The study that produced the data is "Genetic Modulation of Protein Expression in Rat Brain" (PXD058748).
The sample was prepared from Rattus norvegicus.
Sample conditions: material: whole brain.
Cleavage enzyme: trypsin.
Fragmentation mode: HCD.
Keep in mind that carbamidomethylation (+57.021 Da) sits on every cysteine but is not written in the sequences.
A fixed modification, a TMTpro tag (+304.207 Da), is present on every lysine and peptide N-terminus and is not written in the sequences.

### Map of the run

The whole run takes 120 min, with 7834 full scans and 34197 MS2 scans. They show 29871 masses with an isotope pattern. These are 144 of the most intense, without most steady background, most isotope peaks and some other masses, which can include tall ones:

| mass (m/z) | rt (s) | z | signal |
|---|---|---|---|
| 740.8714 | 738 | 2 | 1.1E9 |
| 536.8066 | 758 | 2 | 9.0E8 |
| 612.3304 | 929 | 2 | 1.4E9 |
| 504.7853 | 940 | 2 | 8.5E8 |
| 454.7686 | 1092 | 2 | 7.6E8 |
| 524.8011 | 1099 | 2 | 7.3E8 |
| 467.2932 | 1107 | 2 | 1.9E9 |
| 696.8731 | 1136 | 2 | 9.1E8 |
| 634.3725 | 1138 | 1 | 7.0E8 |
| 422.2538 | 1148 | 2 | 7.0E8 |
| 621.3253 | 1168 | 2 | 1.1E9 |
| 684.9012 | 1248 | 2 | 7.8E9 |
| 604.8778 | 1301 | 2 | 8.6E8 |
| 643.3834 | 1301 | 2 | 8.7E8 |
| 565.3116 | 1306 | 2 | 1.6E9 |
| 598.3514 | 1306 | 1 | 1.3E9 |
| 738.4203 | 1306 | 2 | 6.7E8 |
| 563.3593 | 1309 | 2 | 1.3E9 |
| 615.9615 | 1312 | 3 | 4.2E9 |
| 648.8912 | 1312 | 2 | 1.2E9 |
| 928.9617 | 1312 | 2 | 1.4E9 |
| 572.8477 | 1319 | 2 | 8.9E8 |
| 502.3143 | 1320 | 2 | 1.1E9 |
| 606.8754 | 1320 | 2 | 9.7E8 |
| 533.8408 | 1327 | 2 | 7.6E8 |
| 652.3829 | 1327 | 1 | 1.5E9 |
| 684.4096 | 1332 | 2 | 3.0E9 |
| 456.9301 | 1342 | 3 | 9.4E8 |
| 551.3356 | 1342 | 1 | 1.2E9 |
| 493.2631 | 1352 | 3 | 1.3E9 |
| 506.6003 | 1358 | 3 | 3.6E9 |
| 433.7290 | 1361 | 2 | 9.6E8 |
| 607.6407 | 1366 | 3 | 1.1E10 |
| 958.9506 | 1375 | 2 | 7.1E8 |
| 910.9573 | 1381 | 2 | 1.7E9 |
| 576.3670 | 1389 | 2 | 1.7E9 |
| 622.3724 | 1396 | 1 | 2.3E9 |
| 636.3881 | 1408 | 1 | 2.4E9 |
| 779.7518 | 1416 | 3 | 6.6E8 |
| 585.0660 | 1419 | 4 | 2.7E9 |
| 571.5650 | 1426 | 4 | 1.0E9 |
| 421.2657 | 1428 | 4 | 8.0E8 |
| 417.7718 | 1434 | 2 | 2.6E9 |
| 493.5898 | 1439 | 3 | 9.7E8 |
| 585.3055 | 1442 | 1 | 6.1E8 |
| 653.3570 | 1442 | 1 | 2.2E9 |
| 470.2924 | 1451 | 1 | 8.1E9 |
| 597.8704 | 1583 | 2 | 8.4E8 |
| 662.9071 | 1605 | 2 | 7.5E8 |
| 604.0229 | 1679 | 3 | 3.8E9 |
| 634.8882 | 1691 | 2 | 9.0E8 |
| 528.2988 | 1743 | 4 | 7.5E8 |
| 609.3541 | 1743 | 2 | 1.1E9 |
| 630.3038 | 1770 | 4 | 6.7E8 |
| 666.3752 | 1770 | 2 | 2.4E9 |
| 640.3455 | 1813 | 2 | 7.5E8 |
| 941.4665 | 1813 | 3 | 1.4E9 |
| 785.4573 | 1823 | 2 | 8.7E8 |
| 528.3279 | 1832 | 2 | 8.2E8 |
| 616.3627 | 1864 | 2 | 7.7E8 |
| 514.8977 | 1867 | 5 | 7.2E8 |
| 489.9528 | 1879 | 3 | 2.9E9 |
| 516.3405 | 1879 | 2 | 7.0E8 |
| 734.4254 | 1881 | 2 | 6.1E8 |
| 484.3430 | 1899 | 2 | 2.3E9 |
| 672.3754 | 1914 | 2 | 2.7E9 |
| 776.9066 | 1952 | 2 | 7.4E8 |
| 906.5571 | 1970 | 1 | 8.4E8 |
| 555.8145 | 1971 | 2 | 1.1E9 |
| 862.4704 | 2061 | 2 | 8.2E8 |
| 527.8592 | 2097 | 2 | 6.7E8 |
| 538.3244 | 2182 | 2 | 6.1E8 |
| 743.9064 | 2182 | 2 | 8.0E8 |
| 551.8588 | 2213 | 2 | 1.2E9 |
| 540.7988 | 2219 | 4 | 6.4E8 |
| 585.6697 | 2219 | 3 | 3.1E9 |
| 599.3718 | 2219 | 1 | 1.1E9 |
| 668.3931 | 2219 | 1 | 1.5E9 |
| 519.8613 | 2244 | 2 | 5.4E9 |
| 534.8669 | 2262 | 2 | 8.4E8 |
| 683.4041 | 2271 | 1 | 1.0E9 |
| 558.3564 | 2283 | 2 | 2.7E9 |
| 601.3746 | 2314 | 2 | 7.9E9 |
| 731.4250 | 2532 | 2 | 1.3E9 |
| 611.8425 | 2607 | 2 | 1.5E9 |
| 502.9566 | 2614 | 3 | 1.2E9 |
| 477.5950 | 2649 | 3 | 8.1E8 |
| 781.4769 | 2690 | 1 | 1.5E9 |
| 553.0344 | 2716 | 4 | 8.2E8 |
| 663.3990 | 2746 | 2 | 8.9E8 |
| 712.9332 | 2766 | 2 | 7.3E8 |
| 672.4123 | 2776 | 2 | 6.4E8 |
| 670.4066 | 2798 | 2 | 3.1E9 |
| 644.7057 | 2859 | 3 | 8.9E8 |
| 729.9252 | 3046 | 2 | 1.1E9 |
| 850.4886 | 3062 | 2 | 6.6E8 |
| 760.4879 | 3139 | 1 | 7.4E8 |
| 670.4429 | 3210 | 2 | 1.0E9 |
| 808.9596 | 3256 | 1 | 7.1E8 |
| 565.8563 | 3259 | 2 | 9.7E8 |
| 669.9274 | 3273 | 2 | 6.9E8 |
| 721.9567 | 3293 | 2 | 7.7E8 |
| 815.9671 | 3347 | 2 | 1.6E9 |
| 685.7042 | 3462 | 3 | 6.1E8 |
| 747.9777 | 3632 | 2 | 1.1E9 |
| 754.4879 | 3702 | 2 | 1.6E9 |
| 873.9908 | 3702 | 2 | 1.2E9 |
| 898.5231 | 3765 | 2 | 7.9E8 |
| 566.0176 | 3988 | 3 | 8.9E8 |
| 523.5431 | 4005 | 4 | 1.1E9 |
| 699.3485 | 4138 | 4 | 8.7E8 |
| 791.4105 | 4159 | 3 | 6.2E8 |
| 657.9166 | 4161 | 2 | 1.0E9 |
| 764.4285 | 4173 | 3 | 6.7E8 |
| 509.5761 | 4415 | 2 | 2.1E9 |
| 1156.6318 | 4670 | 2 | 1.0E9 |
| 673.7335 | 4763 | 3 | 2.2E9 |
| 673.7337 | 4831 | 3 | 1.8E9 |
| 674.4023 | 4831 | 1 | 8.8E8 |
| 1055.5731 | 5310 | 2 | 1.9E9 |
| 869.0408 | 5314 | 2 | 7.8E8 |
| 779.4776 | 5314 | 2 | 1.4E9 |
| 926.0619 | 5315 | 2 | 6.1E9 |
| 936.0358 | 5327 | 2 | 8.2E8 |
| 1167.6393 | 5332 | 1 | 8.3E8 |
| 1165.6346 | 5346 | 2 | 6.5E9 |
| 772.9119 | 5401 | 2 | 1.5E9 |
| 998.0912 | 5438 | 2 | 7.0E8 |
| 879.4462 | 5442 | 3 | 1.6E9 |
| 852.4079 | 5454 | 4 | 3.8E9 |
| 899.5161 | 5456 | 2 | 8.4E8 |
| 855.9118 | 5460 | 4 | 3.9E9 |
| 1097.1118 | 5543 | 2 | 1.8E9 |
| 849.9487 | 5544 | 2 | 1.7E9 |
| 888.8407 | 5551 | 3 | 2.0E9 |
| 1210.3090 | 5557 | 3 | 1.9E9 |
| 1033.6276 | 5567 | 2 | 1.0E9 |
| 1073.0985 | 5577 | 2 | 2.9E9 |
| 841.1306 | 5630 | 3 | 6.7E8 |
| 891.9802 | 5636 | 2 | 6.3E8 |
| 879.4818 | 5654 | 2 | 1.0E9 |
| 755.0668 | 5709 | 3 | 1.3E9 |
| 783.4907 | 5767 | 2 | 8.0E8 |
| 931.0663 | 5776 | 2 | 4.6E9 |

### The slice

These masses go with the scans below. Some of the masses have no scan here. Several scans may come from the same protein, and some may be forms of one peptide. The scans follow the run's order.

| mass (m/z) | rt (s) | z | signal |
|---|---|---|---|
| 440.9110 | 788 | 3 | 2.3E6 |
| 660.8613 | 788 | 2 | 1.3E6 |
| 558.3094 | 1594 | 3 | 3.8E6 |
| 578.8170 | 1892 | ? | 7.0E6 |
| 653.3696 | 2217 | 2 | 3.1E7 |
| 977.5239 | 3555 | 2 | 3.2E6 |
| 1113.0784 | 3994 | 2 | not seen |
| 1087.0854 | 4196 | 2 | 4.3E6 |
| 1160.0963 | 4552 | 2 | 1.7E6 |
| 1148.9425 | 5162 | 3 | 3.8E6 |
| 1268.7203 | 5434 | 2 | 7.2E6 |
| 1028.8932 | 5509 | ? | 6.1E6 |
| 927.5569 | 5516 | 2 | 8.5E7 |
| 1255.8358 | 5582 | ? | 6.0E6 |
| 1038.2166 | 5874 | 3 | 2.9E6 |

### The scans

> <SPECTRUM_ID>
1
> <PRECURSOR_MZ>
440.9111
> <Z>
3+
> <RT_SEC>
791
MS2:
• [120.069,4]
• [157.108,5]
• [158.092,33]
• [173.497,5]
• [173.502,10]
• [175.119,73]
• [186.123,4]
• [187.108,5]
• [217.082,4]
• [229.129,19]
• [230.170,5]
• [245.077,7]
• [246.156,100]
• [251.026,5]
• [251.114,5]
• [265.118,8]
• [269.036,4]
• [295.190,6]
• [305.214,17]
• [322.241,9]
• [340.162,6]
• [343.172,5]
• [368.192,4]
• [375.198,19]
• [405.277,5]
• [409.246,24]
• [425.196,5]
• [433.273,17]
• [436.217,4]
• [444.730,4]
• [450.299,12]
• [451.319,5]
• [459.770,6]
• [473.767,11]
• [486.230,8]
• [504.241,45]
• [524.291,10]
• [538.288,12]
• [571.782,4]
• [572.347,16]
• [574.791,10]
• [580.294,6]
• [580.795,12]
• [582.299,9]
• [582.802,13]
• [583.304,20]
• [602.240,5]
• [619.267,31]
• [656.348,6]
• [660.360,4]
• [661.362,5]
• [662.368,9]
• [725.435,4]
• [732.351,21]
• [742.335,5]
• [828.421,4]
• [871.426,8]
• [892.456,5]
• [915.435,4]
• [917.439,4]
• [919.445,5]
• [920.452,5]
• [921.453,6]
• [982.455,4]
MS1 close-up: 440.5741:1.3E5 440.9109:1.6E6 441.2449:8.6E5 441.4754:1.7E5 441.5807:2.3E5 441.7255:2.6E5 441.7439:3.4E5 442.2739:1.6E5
Annotation: 175.119 = y1 +R, 246.156 = y2 +A, 375.198 = y3 +E, 504.241 = y4 +E, 619.267 = y5 +D, 732.351 = y6 +L, 444.730 = y7 2+ +R, 433.273 = b1 +Q, 295.190 = b2 2+ +R, 409.246 = b4 2+ +LD, 473.767 = b5 2+ +E, 538.288 = b6 2+ +E, 157.108 = y1-H2O, 158.092 = y1-NH3, 229.129 = y2-NH3, 486.230 = y4-H2O, 602.240 = y5-NH3, 871.426 = y7-NH3, 436.217 = y7-NH3 2+, 572.347 = b2-NH3, 405.277 = a1, 217.082 = internal DE-CO, 245.077 = internal DE, 305.214 = tag ion
Match: QRLDEEAR [very high]
Protein: Neurofilament heavy polypeptide (Nefh, P16884)

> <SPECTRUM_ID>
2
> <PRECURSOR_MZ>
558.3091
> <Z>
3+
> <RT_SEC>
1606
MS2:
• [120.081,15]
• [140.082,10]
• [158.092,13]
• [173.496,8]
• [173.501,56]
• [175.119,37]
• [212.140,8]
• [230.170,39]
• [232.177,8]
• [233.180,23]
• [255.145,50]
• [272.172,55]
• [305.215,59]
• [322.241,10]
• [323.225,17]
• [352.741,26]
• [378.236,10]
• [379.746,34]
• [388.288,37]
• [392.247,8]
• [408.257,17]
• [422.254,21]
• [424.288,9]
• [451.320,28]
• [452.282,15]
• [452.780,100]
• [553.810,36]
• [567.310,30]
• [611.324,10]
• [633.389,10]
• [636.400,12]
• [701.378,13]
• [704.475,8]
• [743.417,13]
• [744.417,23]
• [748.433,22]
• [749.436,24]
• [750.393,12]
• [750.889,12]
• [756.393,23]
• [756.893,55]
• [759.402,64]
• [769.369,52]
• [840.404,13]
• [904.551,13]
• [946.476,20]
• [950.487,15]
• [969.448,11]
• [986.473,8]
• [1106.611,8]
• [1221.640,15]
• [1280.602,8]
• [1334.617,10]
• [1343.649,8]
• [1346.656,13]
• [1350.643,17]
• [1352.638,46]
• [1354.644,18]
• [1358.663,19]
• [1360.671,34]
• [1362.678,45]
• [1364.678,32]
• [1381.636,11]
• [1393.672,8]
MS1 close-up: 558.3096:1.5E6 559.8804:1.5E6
Annotation: 175.119 = y1 +R, 272.172 = y2 +P, 704.475 = y3 +K, 352.741 = y3 2+, 904.551 = y5 +AE, 452.780 = y5 2+, 1106.611 = y7 +SD, 553.810 = y7 2+, 1221.640 = y8 +D, 611.324 = y8 2+, 452.282 = b1 +F, 567.310 = b2 +D, 769.369 = b4 +SD, 840.404 = b5 +A, 969.448 = b6 +E, 701.378 = b7 2+ +K, 158.092 = y1-NH3, 255.145 = y2-NH3, 408.257 = y4-H2O 2+, 424.288 = a1, 633.389 = internal AEK, 120.081 = imm(F), 305.215 = tag ion
Match: FDSDAEKPR [very high]
Protein: RT1 class Ia, locus A1 (ENSRNOG00000069209, A0A8I5ZMP3)

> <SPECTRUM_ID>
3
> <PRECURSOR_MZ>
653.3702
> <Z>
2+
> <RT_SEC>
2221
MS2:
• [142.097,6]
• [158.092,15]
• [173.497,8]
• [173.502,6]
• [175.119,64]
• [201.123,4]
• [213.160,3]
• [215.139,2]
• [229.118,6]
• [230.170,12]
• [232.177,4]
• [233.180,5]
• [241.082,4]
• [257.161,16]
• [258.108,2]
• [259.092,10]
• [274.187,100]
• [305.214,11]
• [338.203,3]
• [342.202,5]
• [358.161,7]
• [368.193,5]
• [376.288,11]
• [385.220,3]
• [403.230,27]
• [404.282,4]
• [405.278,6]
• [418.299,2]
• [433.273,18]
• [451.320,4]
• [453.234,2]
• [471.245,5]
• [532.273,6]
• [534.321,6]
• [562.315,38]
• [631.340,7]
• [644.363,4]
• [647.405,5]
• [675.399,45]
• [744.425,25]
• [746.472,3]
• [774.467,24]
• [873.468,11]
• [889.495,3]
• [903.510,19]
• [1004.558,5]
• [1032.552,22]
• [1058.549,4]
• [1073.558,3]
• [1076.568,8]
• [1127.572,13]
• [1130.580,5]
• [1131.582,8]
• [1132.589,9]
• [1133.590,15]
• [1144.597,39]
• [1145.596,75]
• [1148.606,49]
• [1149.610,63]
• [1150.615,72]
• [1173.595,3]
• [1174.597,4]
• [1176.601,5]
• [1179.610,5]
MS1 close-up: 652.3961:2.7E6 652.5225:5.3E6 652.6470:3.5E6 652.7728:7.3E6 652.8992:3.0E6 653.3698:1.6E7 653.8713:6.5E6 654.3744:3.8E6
Annotation: 175.119 = y1 +R, 274.187 = y2 +V, 403.230 = y3 +E, 532.273 = y4 +E, 631.340 = y5 +V, 744.425 = y6 +L, 873.468 = y7 +E, 433.273 = b1 +Q, 562.315 = b2 +E, 675.399 = b3 +L, 774.467 = b4 +V, 903.510 = b5 +E, 1032.552 = b6 +E, 158.092 = y1-NH3, 257.161 = y2-NH3, 385.220 = y3-H2O, 405.278 = a1, 534.321 = a2, 647.405 = a3, 746.472 = a4, 1004.558 = a6, 644.363 = parent-H2O 2+, 201.123 = internal VE-CO, 213.160 = internal LV, 229.118 = internal VE, 241.082 = internal EE-H2O, 259.092 = internal EE, 342.202 = internal ELV, 358.161 = internal VEE, 471.245 = internal ELVE, 305.214 = tag ion
Match: QELVEEVR [very high]
Protein: Vasodilator-stimulated phosphoprotein (Vasp, F7EWC1)

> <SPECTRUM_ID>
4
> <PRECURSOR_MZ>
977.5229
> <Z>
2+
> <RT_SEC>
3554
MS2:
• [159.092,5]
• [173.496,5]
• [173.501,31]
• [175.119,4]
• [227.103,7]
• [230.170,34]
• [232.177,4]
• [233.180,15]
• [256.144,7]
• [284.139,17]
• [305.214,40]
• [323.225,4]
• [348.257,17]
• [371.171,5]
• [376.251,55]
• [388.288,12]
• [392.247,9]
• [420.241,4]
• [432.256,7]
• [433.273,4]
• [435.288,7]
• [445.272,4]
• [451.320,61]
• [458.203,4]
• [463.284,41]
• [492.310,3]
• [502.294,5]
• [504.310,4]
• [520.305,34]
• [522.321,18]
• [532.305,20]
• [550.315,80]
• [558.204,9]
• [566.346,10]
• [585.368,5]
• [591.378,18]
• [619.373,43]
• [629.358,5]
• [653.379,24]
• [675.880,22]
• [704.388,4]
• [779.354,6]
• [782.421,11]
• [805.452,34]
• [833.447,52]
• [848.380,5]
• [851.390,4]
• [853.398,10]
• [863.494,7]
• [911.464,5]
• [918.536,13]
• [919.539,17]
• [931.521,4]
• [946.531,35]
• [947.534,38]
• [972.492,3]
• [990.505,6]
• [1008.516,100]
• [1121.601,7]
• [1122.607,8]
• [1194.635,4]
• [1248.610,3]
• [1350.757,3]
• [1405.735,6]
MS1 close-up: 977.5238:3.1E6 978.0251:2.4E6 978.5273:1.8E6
Annotation: 451.320 = y1 +K, 566.346 = y2 +D, 653.379 = y3 +S, 782.421 = y4 +E, 911.464 = y5 +E, 1008.516 = y6 +P, 1121.601 = y7 +I, 376.251 = b1 +A, 463.284 = b2 +S, 550.315 = b3 +S, 833.447 = b5 +PW, 946.531 = b6 +I, 990.505 = y6-H2O, 445.272 = b2-H2O, 532.305 = b3-H2O, 629.358 = b4-H2O, 348.257 = a1, 435.288 = a2, 522.321 = a3, 805.452 = a5, 918.536 = a6, 227.103 = internal PE, 256.144 = internal PW-CO, 284.139 = internal PW, 371.171 = internal SPW, 458.203 = internal SSPW, 558.204 = internal PEESD, 159.092 = imm(W), 305.214 = tag ion, 947.534 = b6 isotope, 1122.607 = y7 isotope
Match: ASSPWIPEESDK [very high]
Protein: Transforming, acidic coiled-coil containing protein 1 (Tacc1, A0ABK0LGK2)

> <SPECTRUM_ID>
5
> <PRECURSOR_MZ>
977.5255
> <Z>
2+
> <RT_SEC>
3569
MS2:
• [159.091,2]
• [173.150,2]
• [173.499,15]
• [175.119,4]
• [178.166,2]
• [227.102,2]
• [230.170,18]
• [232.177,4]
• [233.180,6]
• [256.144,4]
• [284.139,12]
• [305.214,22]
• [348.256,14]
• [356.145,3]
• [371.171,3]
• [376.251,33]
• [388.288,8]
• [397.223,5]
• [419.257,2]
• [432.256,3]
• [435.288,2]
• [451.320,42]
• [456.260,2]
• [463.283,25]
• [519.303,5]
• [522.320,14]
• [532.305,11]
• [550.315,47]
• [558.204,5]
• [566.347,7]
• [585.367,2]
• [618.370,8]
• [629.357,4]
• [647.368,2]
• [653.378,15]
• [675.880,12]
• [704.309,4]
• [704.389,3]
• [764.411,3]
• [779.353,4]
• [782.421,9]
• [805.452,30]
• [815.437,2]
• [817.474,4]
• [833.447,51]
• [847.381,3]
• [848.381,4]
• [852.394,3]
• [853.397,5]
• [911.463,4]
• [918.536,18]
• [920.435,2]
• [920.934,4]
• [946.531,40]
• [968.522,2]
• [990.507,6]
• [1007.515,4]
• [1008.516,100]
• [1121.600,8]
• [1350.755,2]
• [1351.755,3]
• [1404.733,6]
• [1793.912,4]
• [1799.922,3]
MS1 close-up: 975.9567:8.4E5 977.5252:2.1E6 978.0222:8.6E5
The same precursor as scan 4 and at about the same time. Shared peaks include that scan's b6, y1, y2, y3, y4, y5, y6 and y7.
Annotation: 451.320 = y1 +K, 566.347 = y2 +D, 653.378 = y3 +S, 782.421 = y4 +E, 911.463 = y5 +E, 1008.516 = y6 +P, 1121.600 = y7 +I, 1404.733 = y9 +PW, 376.251 = b1 +A, 463.283 = b2 +S, 550.315 = b3 +S, 647.368 = b4 +P, 833.447 = b5 +W, 946.531 = b6 +I, 764.411 = y4-H2O, 990.507 = y6-H2O, 532.305 = b3-H2O, 629.357 = b4-H2O, 815.437 = b5-H2O, 348.256 = a1, 435.288 = a2, 522.320 = a3, 805.452 = a5, 918.536 = a6, 968.522 = parent-H2O 2+, 227.102 = internal PE, 256.144 = internal PW-CO, 284.139 = internal PW, 356.145 = internal PEE, 371.171 = internal SPW, 397.223 = internal PWI, 558.204 = internal PEESD, 159.091 = imm(W), 305.214 = tag ion
Match: ASSPWIPEESDK [very high]
Protein: Transforming, acidic coiled-coil containing protein 1 (Tacc1, A0ABK0LGK2)

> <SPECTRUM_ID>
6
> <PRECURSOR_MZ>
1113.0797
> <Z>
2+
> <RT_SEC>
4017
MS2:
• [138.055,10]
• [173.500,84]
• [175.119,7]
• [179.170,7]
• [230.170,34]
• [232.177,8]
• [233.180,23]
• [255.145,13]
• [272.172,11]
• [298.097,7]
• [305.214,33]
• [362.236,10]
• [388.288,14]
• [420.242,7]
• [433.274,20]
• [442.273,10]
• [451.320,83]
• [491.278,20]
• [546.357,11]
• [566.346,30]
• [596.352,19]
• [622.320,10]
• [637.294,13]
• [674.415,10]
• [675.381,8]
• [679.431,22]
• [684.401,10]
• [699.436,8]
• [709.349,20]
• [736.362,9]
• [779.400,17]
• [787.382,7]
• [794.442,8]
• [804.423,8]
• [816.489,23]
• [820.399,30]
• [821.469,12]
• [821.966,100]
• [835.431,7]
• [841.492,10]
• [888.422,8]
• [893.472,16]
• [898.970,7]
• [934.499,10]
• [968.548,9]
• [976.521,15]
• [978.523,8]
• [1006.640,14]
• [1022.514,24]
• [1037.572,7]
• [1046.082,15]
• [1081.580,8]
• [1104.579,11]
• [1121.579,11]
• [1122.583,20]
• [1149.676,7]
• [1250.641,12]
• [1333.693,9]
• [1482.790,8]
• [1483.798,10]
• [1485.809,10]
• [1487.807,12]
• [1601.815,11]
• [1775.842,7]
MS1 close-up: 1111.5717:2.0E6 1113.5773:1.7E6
Annotation: 451.320 = y1 +K, 566.346 = y2 +D, 679.431 = y3 +L, 816.489 = y4 +H, 976.521 = y5 +C, 1104.579 = y6 +Q, 362.236 = b1 +G, 491.278 = b2 +E, 622.320 = b3 +M, 709.349 = b4 +S, 893.472 = b6 +LA, 1022.514 = b7 +E, 1121.579 = b8 +V, 804.423 = b5-H2O, 305.214 = tag ion
Match: GEMSLAEVQCHLDK [very high]
Protein: Inositol 1,4,5-trisphosphate-gated calcium channel ITPR1 (Itpr1, P29994)

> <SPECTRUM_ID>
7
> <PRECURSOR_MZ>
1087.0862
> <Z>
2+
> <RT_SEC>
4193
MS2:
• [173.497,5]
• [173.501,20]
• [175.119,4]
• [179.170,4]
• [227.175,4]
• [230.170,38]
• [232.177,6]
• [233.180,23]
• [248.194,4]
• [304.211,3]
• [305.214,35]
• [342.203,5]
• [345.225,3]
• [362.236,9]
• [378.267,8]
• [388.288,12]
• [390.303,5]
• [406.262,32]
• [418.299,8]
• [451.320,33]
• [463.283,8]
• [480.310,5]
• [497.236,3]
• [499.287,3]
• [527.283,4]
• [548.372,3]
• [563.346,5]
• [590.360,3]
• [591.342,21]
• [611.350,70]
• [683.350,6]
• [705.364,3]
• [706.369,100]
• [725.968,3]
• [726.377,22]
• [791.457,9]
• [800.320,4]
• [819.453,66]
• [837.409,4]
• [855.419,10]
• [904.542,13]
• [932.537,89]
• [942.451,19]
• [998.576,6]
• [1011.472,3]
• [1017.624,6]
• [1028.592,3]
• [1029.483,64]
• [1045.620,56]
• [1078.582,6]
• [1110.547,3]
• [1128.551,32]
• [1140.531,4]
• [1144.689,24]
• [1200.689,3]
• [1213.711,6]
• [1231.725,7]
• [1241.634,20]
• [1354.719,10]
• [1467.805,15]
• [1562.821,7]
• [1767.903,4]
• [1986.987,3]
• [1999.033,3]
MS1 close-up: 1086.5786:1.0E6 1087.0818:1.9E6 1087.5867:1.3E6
Annotation: 451.320 = y1 +K, 611.350 = y2 +C, 726.377 = y3 +D, 855.419 = y4 +E, 942.451 = y5 +S, 1029.483 = y6 +S, 1128.551 = y7 +V, 1241.634 = y8 +L, 1354.719 = y9 +L, 1467.805 = y10 +L, 1767.903 = y13 +GQD, 406.262 = b1 +T, 463.283 = b2 +G, 591.342 = b3 +Q, 706.369 = b4 +D, 819.453 = b5 +L, 932.537 = b6 +L, 1045.620 = b7 +L, 1144.689 = b8 +V, 1231.725 = b9 +S, 1562.821 = b12 +SED, 837.409 = y4-H2O, 1011.472 = y6-H2O, 1110.547 = y7-H2O, 1028.592 = b7-NH3, 1213.711 = b9-H2O, 378.267 = a1, 563.346 = a3, 791.457 = a5, 904.542 = a6, 1017.624 = a7, 1078.582 = parent-NH3 2+, 227.175 = internal LL, 342.203 = internal DLL, 305.214 = tag ion
Match: TGQDLLLVSSEDCK [very high]
Protein: Protein FAM234A (Fam234a, Q5M7W6)

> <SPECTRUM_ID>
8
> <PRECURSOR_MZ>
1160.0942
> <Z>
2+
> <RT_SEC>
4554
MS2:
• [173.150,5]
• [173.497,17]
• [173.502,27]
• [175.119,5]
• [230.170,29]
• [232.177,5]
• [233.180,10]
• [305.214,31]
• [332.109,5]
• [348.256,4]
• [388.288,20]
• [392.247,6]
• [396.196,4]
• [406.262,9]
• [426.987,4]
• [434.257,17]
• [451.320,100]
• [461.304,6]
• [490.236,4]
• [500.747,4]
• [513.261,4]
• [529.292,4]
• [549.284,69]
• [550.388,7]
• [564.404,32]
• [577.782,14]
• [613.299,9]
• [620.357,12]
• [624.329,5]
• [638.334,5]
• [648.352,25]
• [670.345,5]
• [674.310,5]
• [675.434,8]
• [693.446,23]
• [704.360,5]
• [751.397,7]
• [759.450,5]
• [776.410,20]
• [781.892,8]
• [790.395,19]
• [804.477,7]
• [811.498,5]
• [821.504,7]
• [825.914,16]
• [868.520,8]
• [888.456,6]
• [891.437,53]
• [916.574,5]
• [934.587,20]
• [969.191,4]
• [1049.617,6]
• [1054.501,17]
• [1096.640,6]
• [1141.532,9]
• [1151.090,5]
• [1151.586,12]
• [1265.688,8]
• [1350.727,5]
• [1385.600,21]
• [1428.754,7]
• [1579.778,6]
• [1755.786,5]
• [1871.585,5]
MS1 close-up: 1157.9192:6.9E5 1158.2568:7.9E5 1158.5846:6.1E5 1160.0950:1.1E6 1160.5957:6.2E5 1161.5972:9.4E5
Annotation: 451.320 = y1 +K, 564.404 = y2 +I, 693.446 = y3 +E, 821.504 = y4 +Q, 934.587 = y5 +L, 1049.617 = y6 +D, 1265.688 = y8 +SE, 1428.754 = y9 +Y, 434.257 = b1 +E, 549.284 = b2 +D, 648.352 = b3 +V, 776.410 = b4 +Q, 891.437 = b5 +D, 1054.501 = b6 +Y, 1141.532 = b7 +S, 1385.600 = b9 +ED, 1755.786 = b12 +LQE, 675.434 = y3-H2O, 804.477 = y4-NH3, 916.574 = y5-H2O, 406.262 = a1, 620.357 = a3, 1151.090 = parent-H2O 2+, 1151.586 = parent-NH3 2+, 332.109 = internal SED, 305.214 = tag ion
Match: EDVQDYSEDLQEIK [very high]
Protein: Mitochondrial proton/calcium exchanger protein (Letm1, Q5XIN6)

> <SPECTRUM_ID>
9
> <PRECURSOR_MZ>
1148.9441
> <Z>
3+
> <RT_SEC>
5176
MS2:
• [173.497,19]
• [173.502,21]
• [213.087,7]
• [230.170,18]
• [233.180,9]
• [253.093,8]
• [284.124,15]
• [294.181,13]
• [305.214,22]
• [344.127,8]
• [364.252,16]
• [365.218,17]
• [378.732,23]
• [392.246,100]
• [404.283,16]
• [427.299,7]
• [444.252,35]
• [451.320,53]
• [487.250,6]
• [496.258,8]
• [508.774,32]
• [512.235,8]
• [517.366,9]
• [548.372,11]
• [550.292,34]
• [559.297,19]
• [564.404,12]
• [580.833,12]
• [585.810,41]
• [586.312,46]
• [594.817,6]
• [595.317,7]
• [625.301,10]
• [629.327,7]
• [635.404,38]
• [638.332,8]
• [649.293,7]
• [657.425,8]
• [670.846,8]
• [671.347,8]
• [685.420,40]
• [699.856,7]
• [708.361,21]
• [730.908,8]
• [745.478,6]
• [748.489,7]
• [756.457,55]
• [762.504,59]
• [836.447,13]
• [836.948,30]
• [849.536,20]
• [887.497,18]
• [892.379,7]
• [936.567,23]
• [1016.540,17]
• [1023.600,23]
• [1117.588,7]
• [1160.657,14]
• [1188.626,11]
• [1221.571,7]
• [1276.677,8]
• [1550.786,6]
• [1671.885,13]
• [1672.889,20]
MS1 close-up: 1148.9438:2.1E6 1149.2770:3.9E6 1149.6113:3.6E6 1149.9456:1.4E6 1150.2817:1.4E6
Annotation: 451.320 = y1 +K, 564.404 = y2 +L, 762.504 = y4 +PT, 849.536 = y5 +S, 936.567 = y6 +S, 1023.600 = y7 +S, 1160.657 = y8 +H, 580.833 = y8 2+, 1671.885 = y13, 836.447 = y13 2+, 392.246 = b1 +S, 685.420 = b4 +PPV, 756.457 = b5 +A, 887.497 = b6 +M, 1016.540 = b7 +E, 1117.588 = b8 +T, 1188.626 = b9 +A, 745.478 = y4-NH3, 364.252 = a1, 657.425 = a4, 213.087 = internal PD, 253.093 = internal DH, 284.124 = internal PDA, 294.181 = internal PPV, 365.218 = internal PPVA, 496.258 = internal PPVAM, 512.235 = internal PDALD, 625.301 = internal PPVAME, 649.293 = internal PDALDH, 305.214 = tag ion, 1672.889 = y13 isotope
Match: SPPVAMETASTGVAAVPDALDHSSSPTLK [very high]
Protein: Reticulon-1 (Rtn1, Q64548)

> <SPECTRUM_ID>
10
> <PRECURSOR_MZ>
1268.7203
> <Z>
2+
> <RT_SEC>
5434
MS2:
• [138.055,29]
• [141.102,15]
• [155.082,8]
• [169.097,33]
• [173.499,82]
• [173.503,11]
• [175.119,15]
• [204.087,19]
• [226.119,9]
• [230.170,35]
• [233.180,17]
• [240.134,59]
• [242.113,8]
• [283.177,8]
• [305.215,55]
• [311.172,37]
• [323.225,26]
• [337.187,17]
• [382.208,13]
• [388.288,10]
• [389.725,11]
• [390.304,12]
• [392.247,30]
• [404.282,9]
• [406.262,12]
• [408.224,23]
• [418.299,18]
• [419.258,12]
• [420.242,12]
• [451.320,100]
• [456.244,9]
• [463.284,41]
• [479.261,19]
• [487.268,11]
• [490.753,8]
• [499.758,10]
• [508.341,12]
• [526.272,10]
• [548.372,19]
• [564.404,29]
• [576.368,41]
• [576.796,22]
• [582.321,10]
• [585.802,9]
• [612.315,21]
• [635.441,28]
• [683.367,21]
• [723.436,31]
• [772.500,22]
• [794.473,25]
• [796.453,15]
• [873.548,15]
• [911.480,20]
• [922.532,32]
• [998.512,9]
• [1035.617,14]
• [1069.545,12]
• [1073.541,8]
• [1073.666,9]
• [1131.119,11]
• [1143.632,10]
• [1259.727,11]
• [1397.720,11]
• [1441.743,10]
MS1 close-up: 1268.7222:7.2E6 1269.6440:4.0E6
Annotation: 451.320 = y1 +K, 564.404 = y2 +L, 635.441 = y3 +A, 772.500 = y4 +H, 873.548 = y5 +T, 1073.666 = y7 +SI, 1259.727 = y9 +GE, 392.247 = b1 +S, 463.284 = b2 +A, 576.368 = b3 +L, 723.436 = b4 +F, 794.473 = b5 +A, 922.532 = b6 +Q, 1035.617 = b7 +I, 548.372 = a3, 305.215 = tag ion
Match: SALFAQINQGESITHALK [very high]
Protein: Adenylyl cyclase-associated protein 1 (Cap1, Q08163)

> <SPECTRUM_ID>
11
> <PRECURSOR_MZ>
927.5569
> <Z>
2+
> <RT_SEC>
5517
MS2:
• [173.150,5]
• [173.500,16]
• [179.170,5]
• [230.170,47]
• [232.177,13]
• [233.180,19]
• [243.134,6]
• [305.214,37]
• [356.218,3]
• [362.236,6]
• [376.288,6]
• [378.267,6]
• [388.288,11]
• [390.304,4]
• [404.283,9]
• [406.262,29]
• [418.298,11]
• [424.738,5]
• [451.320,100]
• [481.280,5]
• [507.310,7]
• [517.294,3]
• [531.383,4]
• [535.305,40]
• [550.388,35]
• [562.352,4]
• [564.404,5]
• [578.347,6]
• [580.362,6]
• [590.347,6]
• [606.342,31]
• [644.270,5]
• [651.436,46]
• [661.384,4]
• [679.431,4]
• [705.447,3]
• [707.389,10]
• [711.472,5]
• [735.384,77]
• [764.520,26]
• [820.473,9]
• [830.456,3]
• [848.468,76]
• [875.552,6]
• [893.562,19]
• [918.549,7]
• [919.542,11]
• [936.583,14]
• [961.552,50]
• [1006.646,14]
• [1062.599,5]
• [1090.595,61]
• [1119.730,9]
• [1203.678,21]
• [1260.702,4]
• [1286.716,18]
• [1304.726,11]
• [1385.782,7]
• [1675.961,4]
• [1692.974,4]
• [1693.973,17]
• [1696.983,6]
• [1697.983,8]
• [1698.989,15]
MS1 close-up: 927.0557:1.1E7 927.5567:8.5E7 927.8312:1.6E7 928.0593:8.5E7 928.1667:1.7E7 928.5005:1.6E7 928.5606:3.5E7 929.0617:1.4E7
Annotation: 451.320 = y1 +K, 550.388 = y2 +V, 651.436 = y3 +T, 764.520 = y4 +L, 893.562 = y5 +E, 1006.646 = y6 +L, 1119.730 = y7 +L, 406.262 = b1 +T, 535.305 = b2 +E, 606.342 = b3 +A, 735.384 = b4 +E, 848.468 = b5 +L, 961.552 = b6 +L, 1090.595 = b7 +E, 1203.678 = b8 +L, 1304.726 = b9 +T, 875.552 = y5-H2O, 517.294 = b2-H2O, 830.456 = b5-H2O, 1286.716 = b9-H2O, 1385.782 = b10-H2O, 378.267 = a1, 507.310 = a2, 578.347 = a3, 707.389 = a4, 820.473 = a5, 1062.599 = a7, 918.549 = parent-H2O 2+, 243.134 = internal EL, 356.218 = internal ELL, 305.214 = tag ion
Match: TEAELLELTVK [very high]
Protein: LINE-1 retrotransposable element ORF1 protein (Q6TXE2)

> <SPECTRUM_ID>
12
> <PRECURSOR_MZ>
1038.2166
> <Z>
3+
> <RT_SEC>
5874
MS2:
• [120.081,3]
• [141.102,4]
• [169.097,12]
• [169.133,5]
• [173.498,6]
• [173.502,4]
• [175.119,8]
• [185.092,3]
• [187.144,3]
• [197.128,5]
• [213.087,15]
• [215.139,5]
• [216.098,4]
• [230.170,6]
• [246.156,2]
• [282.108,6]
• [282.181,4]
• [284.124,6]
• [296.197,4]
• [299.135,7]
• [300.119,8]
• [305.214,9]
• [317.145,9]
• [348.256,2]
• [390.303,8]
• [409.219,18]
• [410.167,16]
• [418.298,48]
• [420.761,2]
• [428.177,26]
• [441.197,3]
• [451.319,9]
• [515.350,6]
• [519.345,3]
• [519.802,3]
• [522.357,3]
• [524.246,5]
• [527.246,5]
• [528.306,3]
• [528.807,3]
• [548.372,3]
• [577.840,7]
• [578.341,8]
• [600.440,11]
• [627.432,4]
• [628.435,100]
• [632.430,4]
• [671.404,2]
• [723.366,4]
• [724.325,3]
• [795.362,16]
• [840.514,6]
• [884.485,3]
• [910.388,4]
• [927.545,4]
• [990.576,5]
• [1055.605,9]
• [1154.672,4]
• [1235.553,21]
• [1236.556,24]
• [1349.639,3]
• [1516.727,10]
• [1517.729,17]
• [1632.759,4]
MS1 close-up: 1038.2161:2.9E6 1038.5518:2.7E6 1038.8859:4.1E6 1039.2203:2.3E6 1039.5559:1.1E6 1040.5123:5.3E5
Annotation: 175.119 = y1 +R, 246.156 = y2 +A, 409.219 = y3 +Y, 524.246 = y4 +D, 724.325 = y6 +AE, 795.362 = y7 +A, 910.388 = y8 +D, 1235.553 = y11 +PVE, 1516.727 = y14 +PAL, 418.298 = b1 +L, 515.350 = b2 +P, 628.435 = b3 +I, 840.514 = b5 +PD, 927.545 = b6 +S, 1055.605 = b7 +Q, 1154.672 = b8 +V, 390.303 = a1, 600.440 = a3, 141.102 = internal PA-CO, 169.097 = internal PA, 169.133 = internal PV-CO, 185.092 = internal PD-CO, 187.144 = internal LT-CO, 197.128 = internal PV, 213.087 = internal PD, 215.139 = internal LT, 216.098 = internal SQ, 282.108 = internal PDS-H2O, 282.181 = internal PAL, 284.124 = internal DPA, 300.119 = internal PDS, 428.177 = internal PDSQ, 441.197 = internal PVED, 527.246 = internal PDSQV, 305.214 = tag ion, 1236.556 = y11 isotope, 1517.729 = y14 isotope
Match: LPIPDSQVLTIDPALPVEDAAEDYAR [very high]
Protein: 6-phosphogluconolactonase (Pgls, P85971)

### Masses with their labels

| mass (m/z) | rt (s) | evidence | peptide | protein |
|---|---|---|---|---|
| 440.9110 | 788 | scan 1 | QRLDEEAR | Nefh |
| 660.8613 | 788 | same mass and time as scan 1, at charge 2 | QRLDEEAR | Nefh |
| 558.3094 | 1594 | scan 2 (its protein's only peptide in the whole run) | FDSDAEKPR | RT1 class Ia, locus A1 (A0A8I5ZMP3) (rests on one peptide) |
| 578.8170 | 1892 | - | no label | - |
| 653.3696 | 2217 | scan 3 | QELVEEVR | Vasp |
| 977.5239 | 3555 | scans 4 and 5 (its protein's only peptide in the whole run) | ASSPWIPEESDK | Tacc1 (rests on one peptide) |
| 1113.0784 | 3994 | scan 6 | GEMSLAEVQCHLDK | Itpr1 |
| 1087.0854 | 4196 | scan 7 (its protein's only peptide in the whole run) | TGQDLLLVSSEDCK | Fam234a (rests on one peptide) |
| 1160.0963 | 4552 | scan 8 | EDVQDYSEDLQEIK | Letm1 |
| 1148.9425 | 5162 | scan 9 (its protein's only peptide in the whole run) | SPPVAMETASTGVAAVPDALDHSSSPTLK | Rtn1 (rests on one peptide) |
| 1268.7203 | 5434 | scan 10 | SALFAQINQGESITHALK | Cap1 |
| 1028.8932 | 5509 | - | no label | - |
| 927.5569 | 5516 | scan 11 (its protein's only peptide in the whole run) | TEAELLELTVK | LINE-1 retrotransposable element ORF1 protein (Q6TXE2) (rests on one peptide) |
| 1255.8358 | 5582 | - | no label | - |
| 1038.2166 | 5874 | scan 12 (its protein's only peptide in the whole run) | LPIPDSQVLTIDPALPVEDAAEDYAR | Pgls (rests on one peptide) |